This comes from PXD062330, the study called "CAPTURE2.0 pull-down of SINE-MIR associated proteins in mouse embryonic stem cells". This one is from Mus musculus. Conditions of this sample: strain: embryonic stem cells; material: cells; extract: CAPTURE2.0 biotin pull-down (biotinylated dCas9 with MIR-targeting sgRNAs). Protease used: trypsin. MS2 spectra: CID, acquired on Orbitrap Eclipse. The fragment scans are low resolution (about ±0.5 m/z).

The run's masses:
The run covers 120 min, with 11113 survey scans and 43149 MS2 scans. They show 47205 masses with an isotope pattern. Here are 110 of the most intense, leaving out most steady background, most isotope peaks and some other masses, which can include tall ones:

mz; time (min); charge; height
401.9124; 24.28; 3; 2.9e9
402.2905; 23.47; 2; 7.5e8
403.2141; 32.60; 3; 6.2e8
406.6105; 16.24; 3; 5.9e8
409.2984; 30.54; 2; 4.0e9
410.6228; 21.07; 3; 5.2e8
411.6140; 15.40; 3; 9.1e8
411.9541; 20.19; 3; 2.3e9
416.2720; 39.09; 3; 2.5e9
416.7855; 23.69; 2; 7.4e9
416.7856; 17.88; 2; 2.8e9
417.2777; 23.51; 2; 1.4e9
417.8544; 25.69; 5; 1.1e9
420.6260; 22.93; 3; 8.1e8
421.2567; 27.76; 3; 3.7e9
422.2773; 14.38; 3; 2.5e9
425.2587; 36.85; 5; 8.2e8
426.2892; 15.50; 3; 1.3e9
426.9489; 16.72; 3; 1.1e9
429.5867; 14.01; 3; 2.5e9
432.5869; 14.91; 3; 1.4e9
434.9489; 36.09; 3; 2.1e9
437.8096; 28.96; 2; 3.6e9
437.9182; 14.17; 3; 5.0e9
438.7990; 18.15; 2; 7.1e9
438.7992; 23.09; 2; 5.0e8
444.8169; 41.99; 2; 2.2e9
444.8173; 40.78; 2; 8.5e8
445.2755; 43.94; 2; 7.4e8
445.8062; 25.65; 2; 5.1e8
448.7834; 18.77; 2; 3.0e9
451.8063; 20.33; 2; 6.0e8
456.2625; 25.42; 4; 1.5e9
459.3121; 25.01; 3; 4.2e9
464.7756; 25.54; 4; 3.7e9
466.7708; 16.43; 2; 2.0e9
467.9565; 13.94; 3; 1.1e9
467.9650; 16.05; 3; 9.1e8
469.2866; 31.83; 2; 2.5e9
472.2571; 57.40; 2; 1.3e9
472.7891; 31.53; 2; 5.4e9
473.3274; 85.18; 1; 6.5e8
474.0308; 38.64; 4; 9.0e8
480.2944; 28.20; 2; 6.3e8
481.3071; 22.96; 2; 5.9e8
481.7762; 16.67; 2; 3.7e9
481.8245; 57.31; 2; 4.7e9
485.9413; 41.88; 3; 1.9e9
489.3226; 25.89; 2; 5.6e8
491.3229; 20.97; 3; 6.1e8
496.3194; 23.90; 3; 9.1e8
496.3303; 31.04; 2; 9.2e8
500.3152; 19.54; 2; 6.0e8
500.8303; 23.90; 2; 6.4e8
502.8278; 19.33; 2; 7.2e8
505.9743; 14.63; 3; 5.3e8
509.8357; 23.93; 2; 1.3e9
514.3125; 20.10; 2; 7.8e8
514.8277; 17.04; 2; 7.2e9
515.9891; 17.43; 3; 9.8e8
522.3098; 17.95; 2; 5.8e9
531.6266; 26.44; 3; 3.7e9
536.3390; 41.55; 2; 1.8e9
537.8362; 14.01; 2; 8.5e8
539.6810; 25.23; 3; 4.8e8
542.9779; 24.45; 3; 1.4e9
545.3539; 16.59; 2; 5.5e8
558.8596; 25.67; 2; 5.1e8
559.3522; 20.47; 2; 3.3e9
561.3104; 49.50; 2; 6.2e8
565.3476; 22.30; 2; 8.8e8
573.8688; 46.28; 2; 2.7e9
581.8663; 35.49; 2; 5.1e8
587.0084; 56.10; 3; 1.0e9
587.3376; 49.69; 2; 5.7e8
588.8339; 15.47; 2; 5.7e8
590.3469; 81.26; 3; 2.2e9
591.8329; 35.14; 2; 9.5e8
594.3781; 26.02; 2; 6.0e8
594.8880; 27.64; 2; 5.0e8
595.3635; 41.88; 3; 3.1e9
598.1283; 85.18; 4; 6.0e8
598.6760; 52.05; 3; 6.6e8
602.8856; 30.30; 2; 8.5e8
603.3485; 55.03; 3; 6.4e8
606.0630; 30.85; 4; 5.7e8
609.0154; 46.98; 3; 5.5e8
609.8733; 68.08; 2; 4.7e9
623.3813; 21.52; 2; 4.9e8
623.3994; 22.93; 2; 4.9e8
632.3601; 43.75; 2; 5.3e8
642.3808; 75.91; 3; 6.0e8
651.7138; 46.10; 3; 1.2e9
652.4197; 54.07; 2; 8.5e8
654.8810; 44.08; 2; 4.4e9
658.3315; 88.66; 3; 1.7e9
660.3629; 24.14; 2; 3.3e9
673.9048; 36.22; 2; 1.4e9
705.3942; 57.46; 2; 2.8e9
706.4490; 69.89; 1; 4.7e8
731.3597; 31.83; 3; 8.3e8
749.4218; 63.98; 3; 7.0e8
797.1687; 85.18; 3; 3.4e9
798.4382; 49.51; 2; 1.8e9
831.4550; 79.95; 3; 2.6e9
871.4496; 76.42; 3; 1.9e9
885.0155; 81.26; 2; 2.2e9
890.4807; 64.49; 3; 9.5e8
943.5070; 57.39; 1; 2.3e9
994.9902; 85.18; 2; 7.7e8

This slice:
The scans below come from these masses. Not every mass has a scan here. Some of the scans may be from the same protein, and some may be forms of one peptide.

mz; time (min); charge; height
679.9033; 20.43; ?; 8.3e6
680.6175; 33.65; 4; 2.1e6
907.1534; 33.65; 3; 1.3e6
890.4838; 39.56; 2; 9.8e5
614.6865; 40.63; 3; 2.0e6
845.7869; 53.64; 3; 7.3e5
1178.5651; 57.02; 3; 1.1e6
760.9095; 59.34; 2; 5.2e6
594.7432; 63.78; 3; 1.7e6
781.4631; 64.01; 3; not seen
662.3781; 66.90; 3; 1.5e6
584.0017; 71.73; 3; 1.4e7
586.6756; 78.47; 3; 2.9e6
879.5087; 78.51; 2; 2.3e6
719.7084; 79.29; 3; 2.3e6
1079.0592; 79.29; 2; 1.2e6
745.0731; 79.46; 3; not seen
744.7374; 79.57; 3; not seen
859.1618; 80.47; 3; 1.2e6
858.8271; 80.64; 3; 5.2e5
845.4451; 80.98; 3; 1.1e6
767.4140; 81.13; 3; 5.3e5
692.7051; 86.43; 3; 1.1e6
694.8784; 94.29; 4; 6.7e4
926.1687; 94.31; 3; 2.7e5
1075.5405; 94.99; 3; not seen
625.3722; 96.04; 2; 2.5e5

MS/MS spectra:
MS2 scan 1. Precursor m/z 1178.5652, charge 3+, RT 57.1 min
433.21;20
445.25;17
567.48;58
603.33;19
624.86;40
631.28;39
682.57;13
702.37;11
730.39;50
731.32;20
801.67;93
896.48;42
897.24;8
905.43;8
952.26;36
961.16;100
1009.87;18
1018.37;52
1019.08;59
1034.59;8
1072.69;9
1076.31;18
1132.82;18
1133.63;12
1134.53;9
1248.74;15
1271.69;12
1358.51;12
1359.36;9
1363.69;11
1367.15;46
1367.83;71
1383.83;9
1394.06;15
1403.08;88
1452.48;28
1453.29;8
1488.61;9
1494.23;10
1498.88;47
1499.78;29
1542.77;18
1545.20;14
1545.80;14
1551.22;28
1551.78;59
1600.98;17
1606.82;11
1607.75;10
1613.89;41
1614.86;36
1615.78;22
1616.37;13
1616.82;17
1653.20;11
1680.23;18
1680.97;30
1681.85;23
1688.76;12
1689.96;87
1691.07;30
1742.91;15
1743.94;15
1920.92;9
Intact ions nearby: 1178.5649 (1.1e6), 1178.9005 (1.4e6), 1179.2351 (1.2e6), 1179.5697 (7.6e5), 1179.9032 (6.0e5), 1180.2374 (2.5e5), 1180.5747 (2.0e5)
Likeliest peptide: (tmt)-SQWVAPSSVVLDDEGQNEDDVEK(tmt)DEER, 99%
Protein: Exosome complex exonuclease RRP44 (Dis3, Q9CSH3)
Interpreted peaks:
m/z 433.21: y(3)+
m/z 905.43: y(5)+
m/z 1034.59: y(6)+
m/z 567.48: y(7)++
m/z 1248.74: y(8)+
m/z 624.86: y(8)++
m/z 1363.69: y(9)+
m/z 682.57: y(9)++
m/z 1606.82: y(11)+
m/z 896.48: y(13)++
m/z 1920.92: y(14)+
m/z 961.16: y(14)++
m/z 1018.37: y(15)++
m/z 1076.31: y(16)++
m/z 1132.82: y(17)++
m/z 1367.15: y(22)++
m/z 1403.08: y(23)++
m/z 1452.48: y(24)++
m/z 1545.20: y(25)++
m/z 445.25: b(2)+
m/z 631.28: b(3)+
m/z 730.39: b(4)+
m/z 801.67: b(5)+
m/z 1072.69: b(8)+
m/z 1383.83: b(11)+
m/z 1498.88: b(12)+
m/z 1613.89: b(13)+
m/z 1742.91: b(14)+
m/z 1494.23: b(23)++
m/z 1551.22: b(24)++
m/z 1680.23: b(26)++
m/z 603.33: a(3)+
m/z 702.37: a(4)+
m/z 731.32: b(4)+ iso1
m/z 1499.78: b(12)+ iso1
m/z 1607.75: y(11)+ iso1
m/z 1614.86: b(13)+ iso1
m/z 1743.94: b(14)+ iso1

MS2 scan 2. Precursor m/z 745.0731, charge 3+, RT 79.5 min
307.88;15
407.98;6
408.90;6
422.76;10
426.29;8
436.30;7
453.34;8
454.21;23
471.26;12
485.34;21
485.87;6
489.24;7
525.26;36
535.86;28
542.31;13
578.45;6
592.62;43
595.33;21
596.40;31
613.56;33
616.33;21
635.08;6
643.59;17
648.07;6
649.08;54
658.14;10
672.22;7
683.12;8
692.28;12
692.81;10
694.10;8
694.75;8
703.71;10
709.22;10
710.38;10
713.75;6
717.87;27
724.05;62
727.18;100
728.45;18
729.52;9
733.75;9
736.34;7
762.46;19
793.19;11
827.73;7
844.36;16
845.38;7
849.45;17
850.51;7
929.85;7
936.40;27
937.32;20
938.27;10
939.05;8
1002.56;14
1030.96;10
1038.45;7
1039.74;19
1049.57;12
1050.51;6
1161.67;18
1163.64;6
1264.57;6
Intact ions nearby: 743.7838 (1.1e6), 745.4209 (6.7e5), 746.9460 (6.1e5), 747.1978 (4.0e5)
Likeliest peptide: (tmt)-RIDMVPELLSSNLC(cam)SLR at M+1, 99%
Protein: Exosome complex exonuclease RRP44 (Dis3, Q9CSH3)
Interpreted peaks:
m/z 762.46: y(6)+
m/z 849.45: y(7)+
m/z 936.40: y(8)+
m/z 1049.57: y(9)+
m/z 525.26: y(9)++
m/z 694.75: y(12)++
m/z 307.88: b(3)++
m/z 844.36: b(5)+
m/z 422.76: b(5)++
m/z 535.86: b(7)++
m/z 592.62: b(8)++
m/z 649.08: b(9)++
m/z 692.28: b(10)++
m/z 793.19: b(12)++
m/z 596.40: b(3)-H2O+
m/z 728.45: b(4)-NH3+
m/z 727.18: b(11)-H2O++
m/z 471.26: a(2)+ or b(6)++
m/z 729.52: b(4)-NH3+ iso1
m/z 845.38: b(5)+ iso1
m/z 850.51: y(7)+ iso1
m/z 937.32: y(8)+ iso1
m/z 1050.51: y(9)+ iso1

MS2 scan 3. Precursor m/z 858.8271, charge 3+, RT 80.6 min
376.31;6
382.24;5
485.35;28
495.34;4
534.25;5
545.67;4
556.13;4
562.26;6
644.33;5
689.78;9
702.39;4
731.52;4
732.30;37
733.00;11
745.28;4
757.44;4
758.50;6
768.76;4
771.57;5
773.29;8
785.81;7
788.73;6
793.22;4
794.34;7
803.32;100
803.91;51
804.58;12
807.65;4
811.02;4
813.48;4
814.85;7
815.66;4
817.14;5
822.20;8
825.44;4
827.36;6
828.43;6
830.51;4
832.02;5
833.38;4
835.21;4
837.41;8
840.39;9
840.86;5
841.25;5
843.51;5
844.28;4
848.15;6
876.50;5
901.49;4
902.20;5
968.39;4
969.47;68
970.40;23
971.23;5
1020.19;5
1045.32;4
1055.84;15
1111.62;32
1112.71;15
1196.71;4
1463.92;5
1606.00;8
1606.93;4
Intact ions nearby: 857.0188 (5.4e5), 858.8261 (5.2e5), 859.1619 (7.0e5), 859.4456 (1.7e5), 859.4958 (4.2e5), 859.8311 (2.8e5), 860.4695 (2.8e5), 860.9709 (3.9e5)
Likeliest peptide: (tmt)-MALVEPQIPGINIPPNVADK(tmt), 90%
Protein: Exosome complex exonuclease RRP44 (Dis3, Q9CSH3)
Interpreted peaks:
m/z 376.31: y(1)+
m/z 562.26: y(3)+
m/z 969.47: y(7)+
m/z 485.35: y(7)++
m/z 1196.71: y(9)+
m/z 1463.92: y(12)+
m/z 732.30: y(12)++
m/z 901.49: y(15)++
m/z 773.29: b(5)+
m/z 1111.62: b(8)+
m/z 689.78: b(11)++
m/z 1606.00: b(13)+
m/z 803.32: b(13)++
m/z 757.44: y(5)-H2O+
m/z 970.40: y(7)+ iso1
m/z 1112.71: b(8)+ iso1
m/z 1606.93: b(13)+ iso1

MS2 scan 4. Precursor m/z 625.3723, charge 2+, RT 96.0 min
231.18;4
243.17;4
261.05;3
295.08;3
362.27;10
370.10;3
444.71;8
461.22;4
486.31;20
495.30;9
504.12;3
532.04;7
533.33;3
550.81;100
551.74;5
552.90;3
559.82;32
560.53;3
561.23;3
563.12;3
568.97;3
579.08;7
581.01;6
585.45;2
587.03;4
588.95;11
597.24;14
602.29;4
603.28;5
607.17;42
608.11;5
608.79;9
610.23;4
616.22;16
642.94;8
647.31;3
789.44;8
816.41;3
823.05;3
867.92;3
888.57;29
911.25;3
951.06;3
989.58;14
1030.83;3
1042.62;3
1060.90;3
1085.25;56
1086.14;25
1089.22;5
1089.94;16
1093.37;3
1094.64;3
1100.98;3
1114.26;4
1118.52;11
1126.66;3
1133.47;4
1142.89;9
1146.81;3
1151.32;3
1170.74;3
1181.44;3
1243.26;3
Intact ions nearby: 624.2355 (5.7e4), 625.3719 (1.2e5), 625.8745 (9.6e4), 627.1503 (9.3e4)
Likeliest peptide: (tmt)-LLFWVTEI, 90%
Protein: Nucleoporin Nup37 (Nup37, Q9CWU9)
Interpreted peaks:
m/z 261.05: y(2)+
m/z 362.27: y(3)+
m/z 461.22: y(4)+
m/z 647.31: y(5)+
m/z 603.28: b(3)+
m/z 789.44: b(4)+
m/z 888.57: b(5)+
m/z 989.58: b(6)+
m/z 1118.52: b(7)+
m/z 243.17: y(2)-H2O+
m/z 585.45: b(3)-H2O+
m/z 616.22: precursor-H2O++

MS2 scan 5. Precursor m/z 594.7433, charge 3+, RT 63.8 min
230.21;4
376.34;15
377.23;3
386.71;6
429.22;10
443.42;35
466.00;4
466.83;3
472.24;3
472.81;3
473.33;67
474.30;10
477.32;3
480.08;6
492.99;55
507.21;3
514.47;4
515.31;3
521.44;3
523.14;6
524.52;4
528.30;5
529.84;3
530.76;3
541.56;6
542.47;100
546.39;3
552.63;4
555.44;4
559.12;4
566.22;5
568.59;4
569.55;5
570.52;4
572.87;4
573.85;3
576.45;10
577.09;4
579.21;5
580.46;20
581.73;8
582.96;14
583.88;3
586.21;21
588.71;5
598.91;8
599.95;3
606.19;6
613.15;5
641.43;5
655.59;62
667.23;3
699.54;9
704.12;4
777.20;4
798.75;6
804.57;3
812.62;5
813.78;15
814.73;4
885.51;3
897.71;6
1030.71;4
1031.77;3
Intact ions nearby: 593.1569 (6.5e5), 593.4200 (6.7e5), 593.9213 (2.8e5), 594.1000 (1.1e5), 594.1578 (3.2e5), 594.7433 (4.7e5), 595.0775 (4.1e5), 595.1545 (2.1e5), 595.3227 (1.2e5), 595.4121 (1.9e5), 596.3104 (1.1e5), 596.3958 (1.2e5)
Likeliest peptide: (tmt)-K(tmt)NAIVVLIPK(tmt), 99%
Protein: Exosome complex exonuclease RRP44 (Dis3, Q9CSH3)
Interpreted peaks:
m/z 376.34: y(1)+
m/z 473.33: y(2)+
m/z 699.54: y(4)+
m/z 798.75: y(5)+
m/z 897.71: y(6)+
m/z 541.56: y(8)++
m/z 443.42: b(4)++
m/z 492.99: b(5)++
m/z 542.47: b(6)++
m/z 655.59: b(8)++
m/z 704.12: b(9)++
m/z 377.23: y(1)+ iso1
m/z 474.30: y(2)+ iso1

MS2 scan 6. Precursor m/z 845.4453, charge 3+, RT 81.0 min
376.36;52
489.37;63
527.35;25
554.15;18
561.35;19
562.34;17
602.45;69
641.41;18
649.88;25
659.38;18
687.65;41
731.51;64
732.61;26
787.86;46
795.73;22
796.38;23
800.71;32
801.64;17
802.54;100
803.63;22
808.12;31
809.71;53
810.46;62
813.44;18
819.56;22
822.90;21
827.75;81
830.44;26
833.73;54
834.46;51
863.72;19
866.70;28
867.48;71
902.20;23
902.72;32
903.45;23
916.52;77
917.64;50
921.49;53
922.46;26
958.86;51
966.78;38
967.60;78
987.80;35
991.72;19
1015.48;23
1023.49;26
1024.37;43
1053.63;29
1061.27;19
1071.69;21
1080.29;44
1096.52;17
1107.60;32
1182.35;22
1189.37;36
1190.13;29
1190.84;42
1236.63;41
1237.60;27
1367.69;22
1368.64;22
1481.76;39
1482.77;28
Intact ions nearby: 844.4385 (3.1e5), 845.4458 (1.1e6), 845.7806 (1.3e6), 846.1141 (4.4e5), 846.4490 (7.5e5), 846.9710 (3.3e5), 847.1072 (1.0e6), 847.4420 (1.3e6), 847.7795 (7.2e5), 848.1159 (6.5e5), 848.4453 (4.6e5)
Likeliest peptide: (tmt)-LAFSC(cam)IWEMNHNAEILK(tmt), 99%
Protein: Exosome complex exonuclease RRP44 (Dis3, Q9CSH3)
Interpreted peaks:
m/z 376.36: y(1)+
m/z 489.37: y(2)+
m/z 602.45: y(3)+
m/z 731.51: y(4)+
m/z 802.54: y(5)+
m/z 916.52: y(6)+
m/z 1053.63: y(7)+
m/z 527.35: y(7)++
m/z 649.88: y(9)++
m/z 987.80: y(14)++
m/z 1061.27: y(15)++
m/z 1096.52: y(16)++
m/z 561.35: b(3)+
m/z 921.49: b(6)+
m/z 1107.60: b(7)+
m/z 1236.63: b(8)+
m/z 1367.69: b(9)+
m/z 1481.76: b(10)+
m/z 809.71: b(11)++
m/z 902.72: b(13)++
m/z 966.78: b(14)++
m/z 1023.49: b(15)++
m/z 1080.29: b(16)++
m/z 903.45: b(6)-H2O+
m/z 732.61: y(4)+ iso1
m/z 803.63: y(5)+ iso1
m/z 917.64: y(6)+ iso1
m/z 922.46: b(6)+ iso1
m/z 1237.60: b(8)+ iso1
m/z 1368.64: b(9)+ iso1
m/z 1482.77: b(10)+ iso1

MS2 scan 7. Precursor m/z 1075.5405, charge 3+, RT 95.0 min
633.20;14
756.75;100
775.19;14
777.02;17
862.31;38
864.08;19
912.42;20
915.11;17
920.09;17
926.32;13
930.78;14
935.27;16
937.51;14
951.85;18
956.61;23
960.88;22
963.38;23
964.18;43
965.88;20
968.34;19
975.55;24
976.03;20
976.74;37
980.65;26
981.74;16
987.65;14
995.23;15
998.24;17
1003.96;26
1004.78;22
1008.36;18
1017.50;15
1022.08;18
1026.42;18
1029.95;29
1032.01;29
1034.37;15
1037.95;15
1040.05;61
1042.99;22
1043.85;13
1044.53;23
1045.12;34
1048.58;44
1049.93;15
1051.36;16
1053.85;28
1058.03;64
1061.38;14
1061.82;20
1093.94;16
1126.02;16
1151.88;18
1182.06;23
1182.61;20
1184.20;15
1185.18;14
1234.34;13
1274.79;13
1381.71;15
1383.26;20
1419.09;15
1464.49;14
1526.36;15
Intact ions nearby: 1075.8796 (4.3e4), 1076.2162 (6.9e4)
Likeliest peptide: (tmt)-ALQTIPQGTFIC(cam)EYVGELISDAEADVR, 75%
Protein: Histone-lysine N-methyltransferase EHMT2 (Ehmt2, Q9Z148), if the peptide is right
Interpreted peaks:
m/z 862.31: y(8)+
m/z 975.55: y(9)+
m/z 1274.79: y(12)+
m/z 1093.94: y(19)++
m/z 756.75: b(5)+
m/z 976.03: b(15)++
m/z 1383.26: b(23)++
m/z 1419.09: b(24)++

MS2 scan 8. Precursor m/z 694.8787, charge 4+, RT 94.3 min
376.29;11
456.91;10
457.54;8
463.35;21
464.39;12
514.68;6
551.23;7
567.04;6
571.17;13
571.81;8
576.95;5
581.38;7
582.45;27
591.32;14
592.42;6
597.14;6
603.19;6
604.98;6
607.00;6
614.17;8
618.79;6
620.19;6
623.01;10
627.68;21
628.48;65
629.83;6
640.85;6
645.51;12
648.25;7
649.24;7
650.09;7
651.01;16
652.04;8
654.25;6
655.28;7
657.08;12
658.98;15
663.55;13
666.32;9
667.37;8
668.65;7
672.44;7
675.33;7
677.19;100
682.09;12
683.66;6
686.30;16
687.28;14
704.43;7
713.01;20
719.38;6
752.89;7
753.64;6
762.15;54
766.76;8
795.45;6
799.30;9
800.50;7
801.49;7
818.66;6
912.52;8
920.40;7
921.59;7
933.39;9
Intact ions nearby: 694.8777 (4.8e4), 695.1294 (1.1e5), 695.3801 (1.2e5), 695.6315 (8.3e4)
Likeliest peptide: (tmt)-VILMLLDNLDPNFQSDQQSK(tmt), 99%
Protein: Histone-lysine N-methyltransferase EHMT2 (Ehmt2, Q9Z148)
Interpreted peaks:
m/z 376.29: y(1)+
m/z 463.35: y(2)+
m/z 591.32: y(3)+
m/z 719.38: y(4)+
m/z 921.59: y(6)+
m/z 704.43: y(10)++
m/z 762.15: y(11)++
m/z 933.39: y(14)++
m/z 686.30: b(4)+
m/z 799.30: b(5)+
m/z 912.52: b(6)+
m/z 592.42: y(3)+ iso1

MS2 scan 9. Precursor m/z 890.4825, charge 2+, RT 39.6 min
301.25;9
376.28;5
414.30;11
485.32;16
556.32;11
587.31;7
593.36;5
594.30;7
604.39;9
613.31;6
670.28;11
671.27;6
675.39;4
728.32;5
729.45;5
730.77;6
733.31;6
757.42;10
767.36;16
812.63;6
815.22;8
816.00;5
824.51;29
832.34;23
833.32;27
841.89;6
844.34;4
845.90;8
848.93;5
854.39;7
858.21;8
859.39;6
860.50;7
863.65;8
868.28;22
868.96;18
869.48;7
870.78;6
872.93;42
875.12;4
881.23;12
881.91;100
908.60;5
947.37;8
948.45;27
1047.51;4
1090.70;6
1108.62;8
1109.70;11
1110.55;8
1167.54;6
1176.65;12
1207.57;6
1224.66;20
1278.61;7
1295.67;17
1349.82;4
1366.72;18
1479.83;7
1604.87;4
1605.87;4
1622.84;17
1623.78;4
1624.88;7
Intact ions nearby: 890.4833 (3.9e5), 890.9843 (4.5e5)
Likeliest peptide: (tmt)-ALAAGGYDVEK(tmt)NN, 99%
Protein: Histone H1.5 (H1-5, P43276)
Interpreted peaks:
m/z 604.39: y(3)+
m/z 733.31: y(4)+
m/z 832.34: y(5)+
m/z 947.37: y(6)+
m/z 1110.55: y(7)+
m/z 1167.54: y(8)+
m/z 1224.66: y(9)+
m/z 1295.67: y(10)+
m/z 1366.72: y(11)+
m/z 1479.83: y(12)+
m/z 301.25: b(1)+
m/z 414.30: b(2)+
m/z 485.32: b(3)+
m/z 556.32: b(4)+
m/z 613.31: b(5)+
m/z 670.28: b(6)+
m/z 948.45: b(8)+
m/z 1047.51: b(9)+
m/z 1176.65: b(10)+
m/z 767.36: b(11)++
m/z 824.51: b(12)++
m/z 587.31: y(3)-NH3+
m/z 1207.57: y(9)-NH3+
m/z 1278.61: y(10)-NH3+
m/z 881.91: precursor-H2O++
m/z 671.27: b(6)+ iso1

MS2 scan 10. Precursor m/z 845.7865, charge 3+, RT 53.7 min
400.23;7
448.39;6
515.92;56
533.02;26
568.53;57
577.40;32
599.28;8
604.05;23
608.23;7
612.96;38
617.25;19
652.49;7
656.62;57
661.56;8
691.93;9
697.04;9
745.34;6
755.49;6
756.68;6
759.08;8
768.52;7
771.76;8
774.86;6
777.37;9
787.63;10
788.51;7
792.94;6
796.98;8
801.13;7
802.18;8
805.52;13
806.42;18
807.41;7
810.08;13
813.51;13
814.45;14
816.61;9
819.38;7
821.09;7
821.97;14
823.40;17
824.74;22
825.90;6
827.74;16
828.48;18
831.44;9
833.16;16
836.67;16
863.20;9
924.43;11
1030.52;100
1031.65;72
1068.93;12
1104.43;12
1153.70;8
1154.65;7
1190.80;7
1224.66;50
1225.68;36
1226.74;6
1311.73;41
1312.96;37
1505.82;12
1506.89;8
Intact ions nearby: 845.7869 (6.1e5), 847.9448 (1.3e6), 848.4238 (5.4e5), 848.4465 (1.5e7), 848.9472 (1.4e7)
Likeliest peptide: (tmt)-GDGGTPPIGTAAPALPPLAHDAPGR, 99%
Protein: Histone-lysine N-methyltransferase EHMT2 (Ehmt2, Q9Z148)
Interpreted peaks:
m/z 400.23: y(4)+
m/z 1030.52: y(10)+
m/z 515.92: y(10)++
m/z 1311.73: y(13)+
m/z 656.62: y(13)++
m/z 691.93: y(14)++
m/z 806.42: y(17)++
m/z 863.20: y(18)++
m/z 617.25: b(5)+
m/z 924.43: b(8)+
m/z 1153.70: b(11)+
m/z 577.40: b(11)++
m/z 1224.66: b(12)+
m/z 612.96: b(12)++
m/z 661.56: b(13)++
m/z 697.04: b(14)++
m/z 1505.82: b(15)+
m/z 802.18: b(16)++
m/z 1068.93: b(21)++
m/z 1104.43: b(22)++
m/z 819.38: y(8)-NH3+
m/z 604.05: b(12)-H2O++
m/z 792.94: b(16)-H2O++
m/z 1031.65: y(10)+ iso1
m/z 1154.65: b(11)+ iso1
m/z 1225.68: b(12)+ iso1
m/z 1506.89: b(15)+ iso1

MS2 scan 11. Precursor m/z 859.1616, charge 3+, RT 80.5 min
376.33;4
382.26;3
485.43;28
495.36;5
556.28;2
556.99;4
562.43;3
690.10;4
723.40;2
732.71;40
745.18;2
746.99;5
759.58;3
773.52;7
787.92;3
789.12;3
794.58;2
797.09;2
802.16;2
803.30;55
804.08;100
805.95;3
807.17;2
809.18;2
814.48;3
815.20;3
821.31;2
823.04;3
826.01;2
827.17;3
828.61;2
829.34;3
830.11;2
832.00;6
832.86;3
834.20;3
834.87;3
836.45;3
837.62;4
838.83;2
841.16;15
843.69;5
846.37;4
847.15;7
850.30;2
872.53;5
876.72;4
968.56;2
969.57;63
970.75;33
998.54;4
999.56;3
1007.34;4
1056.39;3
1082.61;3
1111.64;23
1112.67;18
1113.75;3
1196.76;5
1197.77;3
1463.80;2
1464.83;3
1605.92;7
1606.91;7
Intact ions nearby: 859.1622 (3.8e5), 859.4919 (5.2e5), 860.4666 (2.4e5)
Likeliest peptide: (tmt)-MALVEPQIPGINIPPNVADK(tmt) at M+1, 90%
Protein: Exosome complex exonuclease RRP44 (Dis3, Q9CSH3)
Interpreted peaks:
m/z 376.33: y(1)+
m/z 562.43: y(3)+
m/z 872.53: y(6)+
m/z 969.57: y(7)+
m/z 485.43: y(7)++
m/z 1082.61: y(8)+
m/z 1196.76: y(9)+
m/z 1463.80: y(12)+
m/z 732.71: y(12)++
m/z 773.52: b(5)+
m/z 998.54: b(7)+
m/z 1111.64: b(8)+
m/z 690.10: b(11)++
m/z 746.99: b(12)++
m/z 1605.92: b(13)+
m/z 803.30: b(13)++
m/z 970.75: y(7)+ iso1
m/z 999.56: b(7)+ iso1
m/z 1112.67: b(8)+ iso1
m/z 1197.77: y(9)+ iso1
m/z 1606.91: b(13)+ iso1

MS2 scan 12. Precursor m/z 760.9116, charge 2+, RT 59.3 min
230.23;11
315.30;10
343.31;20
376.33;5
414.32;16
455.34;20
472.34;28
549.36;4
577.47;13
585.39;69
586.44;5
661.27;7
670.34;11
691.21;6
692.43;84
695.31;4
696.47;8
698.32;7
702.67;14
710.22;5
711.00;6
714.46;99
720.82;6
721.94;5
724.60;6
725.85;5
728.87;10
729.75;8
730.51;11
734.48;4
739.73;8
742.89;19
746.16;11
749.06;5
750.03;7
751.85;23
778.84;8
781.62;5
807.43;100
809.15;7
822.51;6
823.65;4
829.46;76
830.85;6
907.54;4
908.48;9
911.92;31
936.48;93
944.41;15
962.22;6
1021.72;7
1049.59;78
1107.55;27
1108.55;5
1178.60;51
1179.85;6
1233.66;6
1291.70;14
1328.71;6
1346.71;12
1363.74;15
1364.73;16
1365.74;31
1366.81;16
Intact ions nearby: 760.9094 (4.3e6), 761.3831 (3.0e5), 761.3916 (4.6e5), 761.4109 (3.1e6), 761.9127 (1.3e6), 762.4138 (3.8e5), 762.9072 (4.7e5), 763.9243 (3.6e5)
Likeliest peptide: (tmt)-LAYDDEIPSLR, 99%
Protein: Exosome complex exonuclease RRP44 (Dis3, Q9CSH3)
Interpreted peaks:
m/z 472.34: y(4)+
m/z 585.39: y(5)+
m/z 714.46: y(6)+
m/z 829.46: y(7)+
m/z 944.41: y(8)+
m/z 1107.55: y(9)+
m/z 1178.60: y(10)+
m/z 343.31: b(1)+
m/z 414.32: b(2)+
m/z 577.47: b(3)+
m/z 692.43: b(4)+
m/z 807.43: b(5)+
m/z 936.48: b(6)+
m/z 1049.59: b(7)+
m/z 1233.66: b(9)+
m/z 1346.71: b(10)+
m/z 455.34: y(4)-NH3+
m/z 696.47: y(6)-H2O+
m/z 1328.71: b(10)-H2O+
m/z 315.30: a(1)+
m/z 549.36: a(3)+
m/z 908.48: a(6)+
m/z 751.85: precursor-H2O++
m/z 586.44: y(5)+ iso1
m/z 1108.55: y(9)+ iso1

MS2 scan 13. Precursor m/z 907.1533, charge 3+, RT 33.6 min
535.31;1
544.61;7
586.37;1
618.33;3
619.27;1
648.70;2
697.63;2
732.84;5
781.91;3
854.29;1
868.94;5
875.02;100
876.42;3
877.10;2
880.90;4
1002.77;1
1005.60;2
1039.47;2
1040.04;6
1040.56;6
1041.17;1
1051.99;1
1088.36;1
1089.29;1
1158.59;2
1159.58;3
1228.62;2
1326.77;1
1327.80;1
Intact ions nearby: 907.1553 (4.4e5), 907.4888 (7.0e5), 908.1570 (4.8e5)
Likeliest peptide: (tmt)-SETAPAETAAPAPVEK(tmt)S(ph)PAK(tmt), 85%
Protein: Histone H1.5 (H1-5, P43276)
Interpreted peaks:
m/z 697.63: y(8)++
m/z 781.91: y(10)++
m/z 618.33: b(4)+
m/z 1158.59: b(10)+
m/z 1326.77: b(12)+
m/z 1040.04: b(17)-H3PO4++
m/z 619.27: b(4)+ iso1
m/z 1327.80: b(12)+ iso1

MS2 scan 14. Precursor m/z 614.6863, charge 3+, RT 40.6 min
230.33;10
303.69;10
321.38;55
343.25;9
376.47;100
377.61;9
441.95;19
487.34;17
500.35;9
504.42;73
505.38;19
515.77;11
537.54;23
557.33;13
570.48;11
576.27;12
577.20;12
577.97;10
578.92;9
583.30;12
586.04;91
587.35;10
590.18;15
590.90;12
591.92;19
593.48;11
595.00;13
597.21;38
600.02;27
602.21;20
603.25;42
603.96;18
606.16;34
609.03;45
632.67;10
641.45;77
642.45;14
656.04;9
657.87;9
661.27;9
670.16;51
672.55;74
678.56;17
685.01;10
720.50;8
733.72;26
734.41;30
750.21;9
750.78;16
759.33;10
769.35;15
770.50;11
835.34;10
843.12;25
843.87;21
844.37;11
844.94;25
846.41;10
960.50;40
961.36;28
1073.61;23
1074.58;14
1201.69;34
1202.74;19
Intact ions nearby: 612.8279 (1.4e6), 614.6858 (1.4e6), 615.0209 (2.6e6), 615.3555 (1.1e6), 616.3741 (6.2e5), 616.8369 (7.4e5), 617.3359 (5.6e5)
Likeliest peptide: (tmt)-ITLDSSNLQHQK(tmt), 99%
Protein: Exosome complex exonuclease RRP44 (Dis3, Q9CSH3)
Interpreted peaks:
m/z 376.47: y(1)+
m/z 504.42: y(2)+
m/z 641.45: y(3)+
m/z 321.38: y(3)++
m/z 769.35: y(4)+
m/z 441.95: y(5)++
m/z 586.04: y(8)++
m/z 750.78: y(11)++
m/z 343.25: b(1)+
m/z 672.55: b(4)+
m/z 960.50: b(7)+
m/z 1073.61: b(8)+
m/z 537.54: b(8)++
m/z 1201.69: b(9)+
m/z 670.16: b(10)++
m/z 487.34: y(2)-NH3+
m/z 609.03: precursor-H2O+++
m/z 377.61: y(1)+ iso1
m/z 505.38: y(2)+ iso1
m/z 642.45: y(3)+ iso1
m/z 961.36: b(7)+ iso1
m/z 1074.58: b(8)+ iso1
m/z 1202.74: b(9)+ iso1

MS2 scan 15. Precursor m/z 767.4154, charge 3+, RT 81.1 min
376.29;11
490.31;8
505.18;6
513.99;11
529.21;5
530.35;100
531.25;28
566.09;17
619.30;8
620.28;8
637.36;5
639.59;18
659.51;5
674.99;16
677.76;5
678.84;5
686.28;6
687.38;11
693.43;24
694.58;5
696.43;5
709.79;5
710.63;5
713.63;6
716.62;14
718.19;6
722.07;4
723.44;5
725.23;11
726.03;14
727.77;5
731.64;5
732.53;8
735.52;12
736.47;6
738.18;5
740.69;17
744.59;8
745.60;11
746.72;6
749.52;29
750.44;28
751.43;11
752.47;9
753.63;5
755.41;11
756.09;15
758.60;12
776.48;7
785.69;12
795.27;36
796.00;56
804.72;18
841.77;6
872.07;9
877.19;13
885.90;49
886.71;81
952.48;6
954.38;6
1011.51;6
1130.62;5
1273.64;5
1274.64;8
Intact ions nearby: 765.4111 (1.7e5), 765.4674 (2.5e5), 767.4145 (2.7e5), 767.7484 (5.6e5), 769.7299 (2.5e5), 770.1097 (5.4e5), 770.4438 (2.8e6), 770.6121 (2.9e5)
Likeliest peptide: (tmt)-WSAISENLFATTGYPGK(tmt), 90%
Protein: Nucleoporin Nup37 (Nup37, Q9CWU9)
Interpreted peaks:
m/z 376.29: y(1)+
m/z 530.35: y(3)+
m/z 693.43: y(4)+
m/z 952.48: y(7)+
m/z 687.38: b(4)+
m/z 1130.62: b(8)+
m/z 566.09: b(8)++
m/z 639.59: b(9)++
m/z 674.99: b(10)++
m/z 725.23: b(11)++
m/z 804.72: b(13)++
m/z 885.90: b(14)++
m/z 732.53: y(5)-H2O+
m/z 716.62: b(11)-H2O++
m/z 795.27: b(13)-H2O++
m/z 877.19: b(14)-H2O++
m/z 531.25: y(3)+ iso1
m/z 694.58: y(4)+ iso1

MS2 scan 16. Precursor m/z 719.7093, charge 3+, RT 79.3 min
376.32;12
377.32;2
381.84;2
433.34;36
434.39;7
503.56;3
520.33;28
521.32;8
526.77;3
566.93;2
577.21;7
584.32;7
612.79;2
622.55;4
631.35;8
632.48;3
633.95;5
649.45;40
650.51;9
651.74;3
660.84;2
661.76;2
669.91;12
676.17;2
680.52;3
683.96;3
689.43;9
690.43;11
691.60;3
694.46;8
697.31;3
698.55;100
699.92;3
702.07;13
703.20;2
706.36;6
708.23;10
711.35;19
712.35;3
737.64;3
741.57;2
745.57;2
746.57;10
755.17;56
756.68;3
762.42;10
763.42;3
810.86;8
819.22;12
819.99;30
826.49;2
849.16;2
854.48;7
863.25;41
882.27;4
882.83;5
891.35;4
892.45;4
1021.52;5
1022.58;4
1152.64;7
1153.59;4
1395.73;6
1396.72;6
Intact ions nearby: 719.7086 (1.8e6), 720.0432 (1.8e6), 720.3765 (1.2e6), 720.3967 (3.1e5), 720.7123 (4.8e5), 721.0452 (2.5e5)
Likeliest peptide: (tmt)-LAYLSDEMNEIESGK(tmt), 99%
Protein: Exosome complex exonuclease RRP44 (Dis3, Q9CSH3)
Interpreted peaks:
m/z 376.32: y(1)+
m/z 433.34: y(2)+
m/z 520.33: y(3)+
m/z 649.45: y(4)+
m/z 762.42: y(5)+
m/z 381.84: y(5)++
m/z 690.43: b(4)+
m/z 892.45: b(6)+
m/z 1021.52: b(7)+
m/z 1152.64: b(8)+
m/z 1395.73: b(10)+
m/z 698.55: b(10)++
m/z 755.17: b(11)++
m/z 819.22: b(12)++
m/z 863.25: b(13)++
m/z 631.35: y(4)-H2O+
m/z 689.43: b(10)-H2O++
m/z 810.86: b(12)-H2O++ or b(12)-NH3++
m/z 377.32: y(1)+ iso1
m/z 434.39: y(2)+ iso1
m/z 521.32: y(3)+ iso1
m/z 632.48: y(4)-H2O+ iso1
m/z 650.51: y(4)+ iso1
m/z 691.60: b(4)+ iso1
m/z 763.42: y(5)+ iso1
m/z 1022.58: b(7)+ iso1
m/z 1153.59: b(8)+ iso1
m/z 1396.72: b(10)+ iso1

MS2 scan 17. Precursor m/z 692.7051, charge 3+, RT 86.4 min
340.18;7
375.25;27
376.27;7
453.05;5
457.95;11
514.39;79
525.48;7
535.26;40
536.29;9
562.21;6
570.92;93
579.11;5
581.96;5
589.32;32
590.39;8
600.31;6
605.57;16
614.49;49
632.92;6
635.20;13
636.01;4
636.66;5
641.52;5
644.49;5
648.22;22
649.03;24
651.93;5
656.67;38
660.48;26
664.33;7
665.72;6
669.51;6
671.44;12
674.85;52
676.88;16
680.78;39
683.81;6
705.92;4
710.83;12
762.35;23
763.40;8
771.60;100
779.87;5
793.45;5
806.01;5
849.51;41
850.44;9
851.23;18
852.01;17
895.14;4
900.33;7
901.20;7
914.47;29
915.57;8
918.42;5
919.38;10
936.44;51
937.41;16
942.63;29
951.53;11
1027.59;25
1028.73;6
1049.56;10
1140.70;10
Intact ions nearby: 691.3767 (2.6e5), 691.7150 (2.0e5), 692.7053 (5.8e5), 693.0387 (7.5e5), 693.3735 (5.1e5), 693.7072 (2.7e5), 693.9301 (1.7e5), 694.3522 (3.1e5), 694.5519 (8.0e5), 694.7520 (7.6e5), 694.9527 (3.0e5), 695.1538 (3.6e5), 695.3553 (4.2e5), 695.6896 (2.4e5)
Likeliest peptide: (tmt)-IDMVPELLSSNLC(cam)SLR, 99%
Protein: Exosome complex exonuclease RRP44 (Dis3, Q9CSH3)
Interpreted peaks:
m/z 375.25: y(3)+
m/z 535.26: y(4)+
m/z 648.22: y(5)+
m/z 762.35: y(6)+
m/z 849.51: y(7)+
m/z 936.44: y(8)+
m/z 1049.56: y(9)+
m/z 525.48: y(9)++
m/z 581.96: y(10)++
m/z 589.32: b(3)+
m/z 914.47: b(6)+
m/z 1027.59: b(7)+
m/z 514.39: b(7)++
m/z 1140.70: b(8)+
m/z 570.92: b(8)++
m/z 614.49: b(9)++
m/z 771.60: b(12)++
m/z 895.14: b(14)++
m/z 951.53: b(15)++
m/z 918.42: y(8)-H2O+
m/z 919.38: y(8)-NH3+
m/z 605.57: b(9)-H2O++
m/z 649.03: b(10)-H2O++
m/z 705.92: b(11)-H2O++
m/z 942.63: b(15)-H2O++
m/z 376.27: y(3)+ iso1
m/z 536.29: y(4)+ iso1
m/z 590.39: b(3)+ iso1
m/z 763.40: y(6)+ iso1
m/z 850.44: y(7)+ iso1
m/z 915.57: b(6)+ iso1
m/z 937.41: y(8)+ iso1
m/z 1028.73: b(7)+ iso1

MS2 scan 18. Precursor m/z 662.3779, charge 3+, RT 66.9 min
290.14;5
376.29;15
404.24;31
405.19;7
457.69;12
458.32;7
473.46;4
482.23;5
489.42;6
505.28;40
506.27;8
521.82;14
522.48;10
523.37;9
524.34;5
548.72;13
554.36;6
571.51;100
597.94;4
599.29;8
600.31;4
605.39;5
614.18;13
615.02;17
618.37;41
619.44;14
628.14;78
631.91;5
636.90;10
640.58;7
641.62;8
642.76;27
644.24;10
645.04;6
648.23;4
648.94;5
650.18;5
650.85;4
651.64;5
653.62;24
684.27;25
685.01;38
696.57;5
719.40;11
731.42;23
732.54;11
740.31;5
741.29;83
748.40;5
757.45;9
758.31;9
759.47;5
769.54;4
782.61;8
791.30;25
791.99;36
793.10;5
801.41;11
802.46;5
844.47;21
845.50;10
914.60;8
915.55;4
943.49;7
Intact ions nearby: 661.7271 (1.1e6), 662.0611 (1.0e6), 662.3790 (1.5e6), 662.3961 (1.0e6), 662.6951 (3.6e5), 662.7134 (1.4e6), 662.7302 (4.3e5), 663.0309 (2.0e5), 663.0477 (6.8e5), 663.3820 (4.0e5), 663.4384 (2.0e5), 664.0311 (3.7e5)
Likeliest peptide: (tmt)-VAADSQLQVILITNDR, 99%
Protein: Exosome complex exonuclease RRP44 (Dis3, Q9CSH3)
Interpreted peaks:
m/z 290.14: y(2)+
m/z 404.24: y(3)+
m/z 505.28: y(4)+
m/z 618.37: y(5)+
m/z 731.42: y(6)+
m/z 844.47: y(7)+
m/z 943.49: y(8)+
m/z 758.31: y(13)++
m/z 801.41: b(6)+
m/z 914.60: b(7)+
m/z 521.82: b(8)++
m/z 571.51: b(9)++
m/z 628.14: b(10)++
m/z 741.29: b(12)++
m/z 405.19: y(3)+ iso1
m/z 506.27: y(4)+ iso1
m/z 619.44: y(5)+ iso1
m/z 732.54: y(6)+ iso1
m/z 802.46: b(6)+ iso1
m/z 845.50: y(7)+ iso1
m/z 915.55: b(7)+ iso1

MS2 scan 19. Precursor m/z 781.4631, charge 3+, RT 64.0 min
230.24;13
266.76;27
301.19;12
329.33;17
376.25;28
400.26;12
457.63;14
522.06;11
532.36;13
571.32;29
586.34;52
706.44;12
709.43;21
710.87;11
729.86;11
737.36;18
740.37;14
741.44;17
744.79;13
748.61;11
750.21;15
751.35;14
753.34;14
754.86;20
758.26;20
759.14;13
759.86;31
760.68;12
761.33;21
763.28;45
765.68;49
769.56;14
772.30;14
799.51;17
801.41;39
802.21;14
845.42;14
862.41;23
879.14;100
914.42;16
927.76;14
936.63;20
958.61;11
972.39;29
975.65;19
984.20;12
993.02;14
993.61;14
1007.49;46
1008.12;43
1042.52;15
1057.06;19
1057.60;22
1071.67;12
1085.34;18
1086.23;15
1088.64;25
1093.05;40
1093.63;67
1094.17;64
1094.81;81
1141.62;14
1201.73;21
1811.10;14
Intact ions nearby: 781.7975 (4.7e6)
Relative to scan 18, the neutral mass is about 357.26 Da heavier. Recurring here: scan 18's b(6)+, b(7)+, b(8)++, b(9)++ and b(12)++. Shifted by that mass: that scan's y(3)+ to 761.33 (y(4)+ here), y(4)+ to 862.41 (y(5)+ here), y(5)+ to 975.65 (y(6)+ here), y(6)+ to 1088.64 (y(7)+ here), y(7)+ to 1201.73 (y(8)+ here).
Likeliest peptide: (tmt)-VAADSQLQVILITNDRK(tmt), 99%
Protein: Exosome complex exonuclease RRP44 (Dis3, Q9CSH3)
Interpreted peaks:
m/z 376.25: y(1)+
m/z 532.36: y(2)+
m/z 266.76: y(2)++
m/z 761.33: y(4)+
m/z 862.41: y(5)+
m/z 975.65: y(6)+
m/z 1088.64: y(7)+
m/z 1201.73: y(8)+
m/z 879.14: y(13)++
m/z 936.63: y(14)++
m/z 972.39: y(15)++
m/z 1007.49: y(16)++
m/z 329.33: b(1)+
m/z 400.26: b(2)+
m/z 586.34: b(4)+
m/z 801.41: b(6)+
m/z 914.42: b(7)+
m/z 1042.52: b(8)+
m/z 522.06: b(8)++
m/z 1141.62: b(9)+
m/z 571.32: b(9)++
m/z 741.44: b(12)++
m/z 1811.10: b(15)+
m/z 984.20: b(16)++
m/z 845.42: y(5)-NH3+
m/z 958.61: y(6)-NH3+
m/z 1071.67: y(7)-NH3+
m/z 927.76: y(14)-H2O++
m/z 301.19: a(1)+
m/z 802.21: b(6)+ iso1

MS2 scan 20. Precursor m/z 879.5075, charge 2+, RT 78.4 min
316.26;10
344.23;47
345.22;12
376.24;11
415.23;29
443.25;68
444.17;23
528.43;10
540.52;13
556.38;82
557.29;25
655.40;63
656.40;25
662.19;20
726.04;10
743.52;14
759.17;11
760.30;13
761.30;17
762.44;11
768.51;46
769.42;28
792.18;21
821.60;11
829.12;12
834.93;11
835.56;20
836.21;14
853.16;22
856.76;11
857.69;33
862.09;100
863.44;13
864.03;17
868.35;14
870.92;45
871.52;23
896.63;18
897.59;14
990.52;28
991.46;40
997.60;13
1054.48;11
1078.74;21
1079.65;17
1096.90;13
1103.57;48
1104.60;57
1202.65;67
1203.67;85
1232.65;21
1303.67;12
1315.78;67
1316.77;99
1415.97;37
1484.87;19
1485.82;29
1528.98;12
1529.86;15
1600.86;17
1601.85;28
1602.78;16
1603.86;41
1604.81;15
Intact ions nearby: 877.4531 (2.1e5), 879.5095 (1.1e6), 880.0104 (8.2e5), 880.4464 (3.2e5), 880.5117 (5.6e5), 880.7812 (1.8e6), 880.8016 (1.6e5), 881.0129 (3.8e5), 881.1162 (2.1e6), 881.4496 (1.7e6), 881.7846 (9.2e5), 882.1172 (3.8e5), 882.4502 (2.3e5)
Likeliest peptide: (tmt)-NVIVLQTVMQEVR, 99%
Protein: Exosome complex exonuclease RRP44 (Dis3, Q9CSH3)
Interpreted peaks:
m/z 662.19: y(5)+
m/z 761.30: y(6)+
m/z 990.52: y(8)+
m/z 1103.57: y(9)+
m/z 1202.65: y(10)+
m/z 1315.78: y(11)+
m/z 344.23: b(1)+
m/z 443.25: b(2)+
m/z 556.38: b(3)+
m/z 655.40: b(4)+
m/z 768.51: b(5)+
m/z 896.63: b(6)+
m/z 997.60: b(7)+
m/z 1484.87: b(11)+
m/z 1078.74: b(8)-H2O+
m/z 316.26: a(1)+
m/z 415.23: a(2)+
m/z 528.43: a(3)+
m/z 870.92: precursor-H2O++
m/z 444.17: b(2)+ iso1
m/z 557.29: b(3)+ iso1
m/z 656.40: b(4)+ iso1
m/z 769.42: b(5)+ iso1

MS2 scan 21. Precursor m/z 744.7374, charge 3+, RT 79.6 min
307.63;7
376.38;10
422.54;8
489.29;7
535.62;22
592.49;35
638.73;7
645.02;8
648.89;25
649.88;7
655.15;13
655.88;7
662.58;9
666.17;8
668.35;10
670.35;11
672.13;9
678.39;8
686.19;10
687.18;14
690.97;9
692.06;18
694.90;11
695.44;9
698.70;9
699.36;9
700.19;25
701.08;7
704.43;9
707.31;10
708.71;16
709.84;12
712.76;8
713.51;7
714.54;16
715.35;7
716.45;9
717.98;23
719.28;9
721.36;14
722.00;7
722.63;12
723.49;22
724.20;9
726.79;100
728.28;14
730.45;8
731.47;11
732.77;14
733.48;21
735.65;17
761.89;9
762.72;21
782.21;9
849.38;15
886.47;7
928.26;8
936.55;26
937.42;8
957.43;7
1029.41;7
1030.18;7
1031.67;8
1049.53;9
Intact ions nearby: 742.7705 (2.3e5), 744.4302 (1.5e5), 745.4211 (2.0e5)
Relative to scan 17, this peptide measures about 156.10 Da heavier. Recurring here: scan 17's y(4)+, y(6)+, y(8)+ and y(9)+. Shifted by that mass, divided by the ion's charge: that scan's b(7)++ to 592.49 (b(8)++ here).
Likeliest peptide: (tmt)-RIDMVPELLSSNLC(cam)SLR, 99%
Protein: Exosome complex exonuclease RRP44 (Dis3, Q9CSH3)
Interpreted peaks:
m/z 535.62: y(4)+
m/z 762.72: y(6)+
m/z 936.55: y(8)+
m/z 1049.53: y(9)+
m/z 694.90: y(12)++
m/z 592.49: b(8)++
m/z 1031.67: y(9)-H2O+
m/z 937.42: y(8)+ iso1

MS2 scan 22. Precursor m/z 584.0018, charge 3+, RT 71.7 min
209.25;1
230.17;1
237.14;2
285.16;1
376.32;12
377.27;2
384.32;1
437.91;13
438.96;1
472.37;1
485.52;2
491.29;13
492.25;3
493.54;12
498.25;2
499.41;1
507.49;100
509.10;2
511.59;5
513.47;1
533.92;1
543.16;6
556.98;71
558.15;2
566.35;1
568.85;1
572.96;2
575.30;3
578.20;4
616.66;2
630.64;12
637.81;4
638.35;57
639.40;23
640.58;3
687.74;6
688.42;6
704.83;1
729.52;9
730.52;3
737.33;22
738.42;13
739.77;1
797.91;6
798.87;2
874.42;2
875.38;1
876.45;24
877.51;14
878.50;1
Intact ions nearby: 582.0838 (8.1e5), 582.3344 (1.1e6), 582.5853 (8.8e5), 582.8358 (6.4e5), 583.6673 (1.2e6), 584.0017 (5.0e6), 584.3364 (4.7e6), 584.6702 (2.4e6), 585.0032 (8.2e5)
Likeliest peptide: (tmt)-IEGTVFHVFDK(tmt), 99%
Protein: Exosome complex exonuclease RRP44 (Dis3, Q9CSH3)
Interpreted peaks:
m/z 376.32: y(1)+
m/z 491.29: y(2)+
m/z 638.35: y(3)+
m/z 737.33: y(4)+
m/z 874.42: y(5)+
m/z 437.91: y(5)++
m/z 511.59: y(6)++
m/z 729.52: b(5)+
m/z 876.45: b(6)+
m/z 507.49: b(7)++
m/z 556.98: b(8)++
m/z 630.64: b(9)++
m/z 687.74: b(10)++
m/z 578.20: precursor-H2O+++
m/z 377.27: y(1)+ iso1
m/z 492.25: y(2)+ iso1
m/z 639.40: y(3)+ iso1
m/z 730.52: b(5)+ iso1
m/z 738.42: y(4)+ iso1
m/z 875.38: y(5)+ iso1
m/z 877.51: b(6)+ iso1

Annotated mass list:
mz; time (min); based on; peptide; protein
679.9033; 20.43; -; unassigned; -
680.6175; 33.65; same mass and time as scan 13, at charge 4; (tmt)-SETAPAETAAPAPVEK(tmt)S(ph)PAK(tmt); H1-5
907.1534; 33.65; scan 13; (tmt)-SETAPAETAAPAPVEK(tmt)S(ph)PAK(tmt); H1-5
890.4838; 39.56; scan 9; (tmt)-ALAAGGYDVEK(tmt)NN; H1-5
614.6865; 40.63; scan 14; (tmt)-ITLDSSNLQHQK(tmt); Dis3
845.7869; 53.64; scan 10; (tmt)-GDGGTPPIGTAAPALPPLAHDAPGR; Ehmt2
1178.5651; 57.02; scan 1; (tmt)-SQWVAPSSVVLDDEGQNEDDVEK(tmt)DEER; Dis3
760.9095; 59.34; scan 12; (tmt)-LAYDDEIPSLR; Dis3
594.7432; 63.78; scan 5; (tmt)-K(tmt)NAIVVLIPK(tmt); Dis3
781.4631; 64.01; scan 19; (tmt)-VAADSQLQVILITNDRK(tmt); Dis3
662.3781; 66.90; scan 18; (tmt)-VAADSQLQVILITNDR; Dis3
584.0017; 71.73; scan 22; (tmt)-IEGTVFHVFDK(tmt); Dis3
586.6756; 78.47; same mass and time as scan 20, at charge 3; (tmt)-NVIVLQTVMQEVR; Dis3
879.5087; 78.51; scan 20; (tmt)-NVIVLQTVMQEVR; Dis3
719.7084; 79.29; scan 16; (tmt)-LAYLSDEMNEIESGK(tmt); Dis3
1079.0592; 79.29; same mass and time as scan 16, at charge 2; (tmt)-LAYLSDEMNEIESGK(tmt); Dis3
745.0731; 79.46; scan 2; (tmt)-RIDMVPELLSSNLC(cam)SLR at M+1; Dis3
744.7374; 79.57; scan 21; (tmt)-RIDMVPELLSSNLC(cam)SLR; Dis3
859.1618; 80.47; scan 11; (tmt)-MALVEPQIPGINIPPNVADK(tmt) at M+1; Dis3
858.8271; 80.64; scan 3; (tmt)-MALVEPQIPGINIPPNVADK(tmt); Dis3
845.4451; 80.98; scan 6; (tmt)-LAFSC(cam)IWEMNHNAEILK(tmt); Dis3
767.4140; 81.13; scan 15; (tmt)-WSAISENLFATTGYPGK(tmt); Nup37
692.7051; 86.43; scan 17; (tmt)-IDMVPELLSSNLC(cam)SLR; Dis3
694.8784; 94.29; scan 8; (tmt)-VILMLLDNLDPNFQSDQQSK(tmt); Ehmt2
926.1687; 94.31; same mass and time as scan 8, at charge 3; (tmt)-VILMLLDNLDPNFQSDQQSK(tmt); Ehmt2
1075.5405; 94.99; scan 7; (tmt)-ALQTIPQGTFIC(cam)EYVGELISDAEADVR (uncertain); Ehmt2, if the peptide is right
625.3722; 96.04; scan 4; (tmt)-LLFWVTEI; Nup37

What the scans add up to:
- Scans 1, 2, 3, 5, 6, 11, 12, 14, 16, 17, 18, 19, 20, 21 and 22: 13 peptides of Exosome complex exonuclease RRP44 (Dis3, Q9CSH3). These scans cover residues 87-99, 163-179, 211-225, 300-326, 536-552, 558-574, 857-866, 885-906, 911-922 and 925-944 of its 958 residues.
- Scans 4 and 15: 2 peptides of Nucleoporin Nup37 (Nup37, Q9CWU9). These scans cover residues 259-275 and 319-326 of its 326 residues.
- Scans 8 and 10: 2 peptides of Histone-lysine N-methyltransferase EHMT2 (Ehmt2, Q9Z148). These scans cover residues 604-628 and 719-738 of its 1263 residues. Scan 7 may belong here too.
- Scans 9 and 13: 2 peptides of Histone H1.5 (H1-5, P43276). These scans cover residues 2-21 and 65-77 of its 223 residues.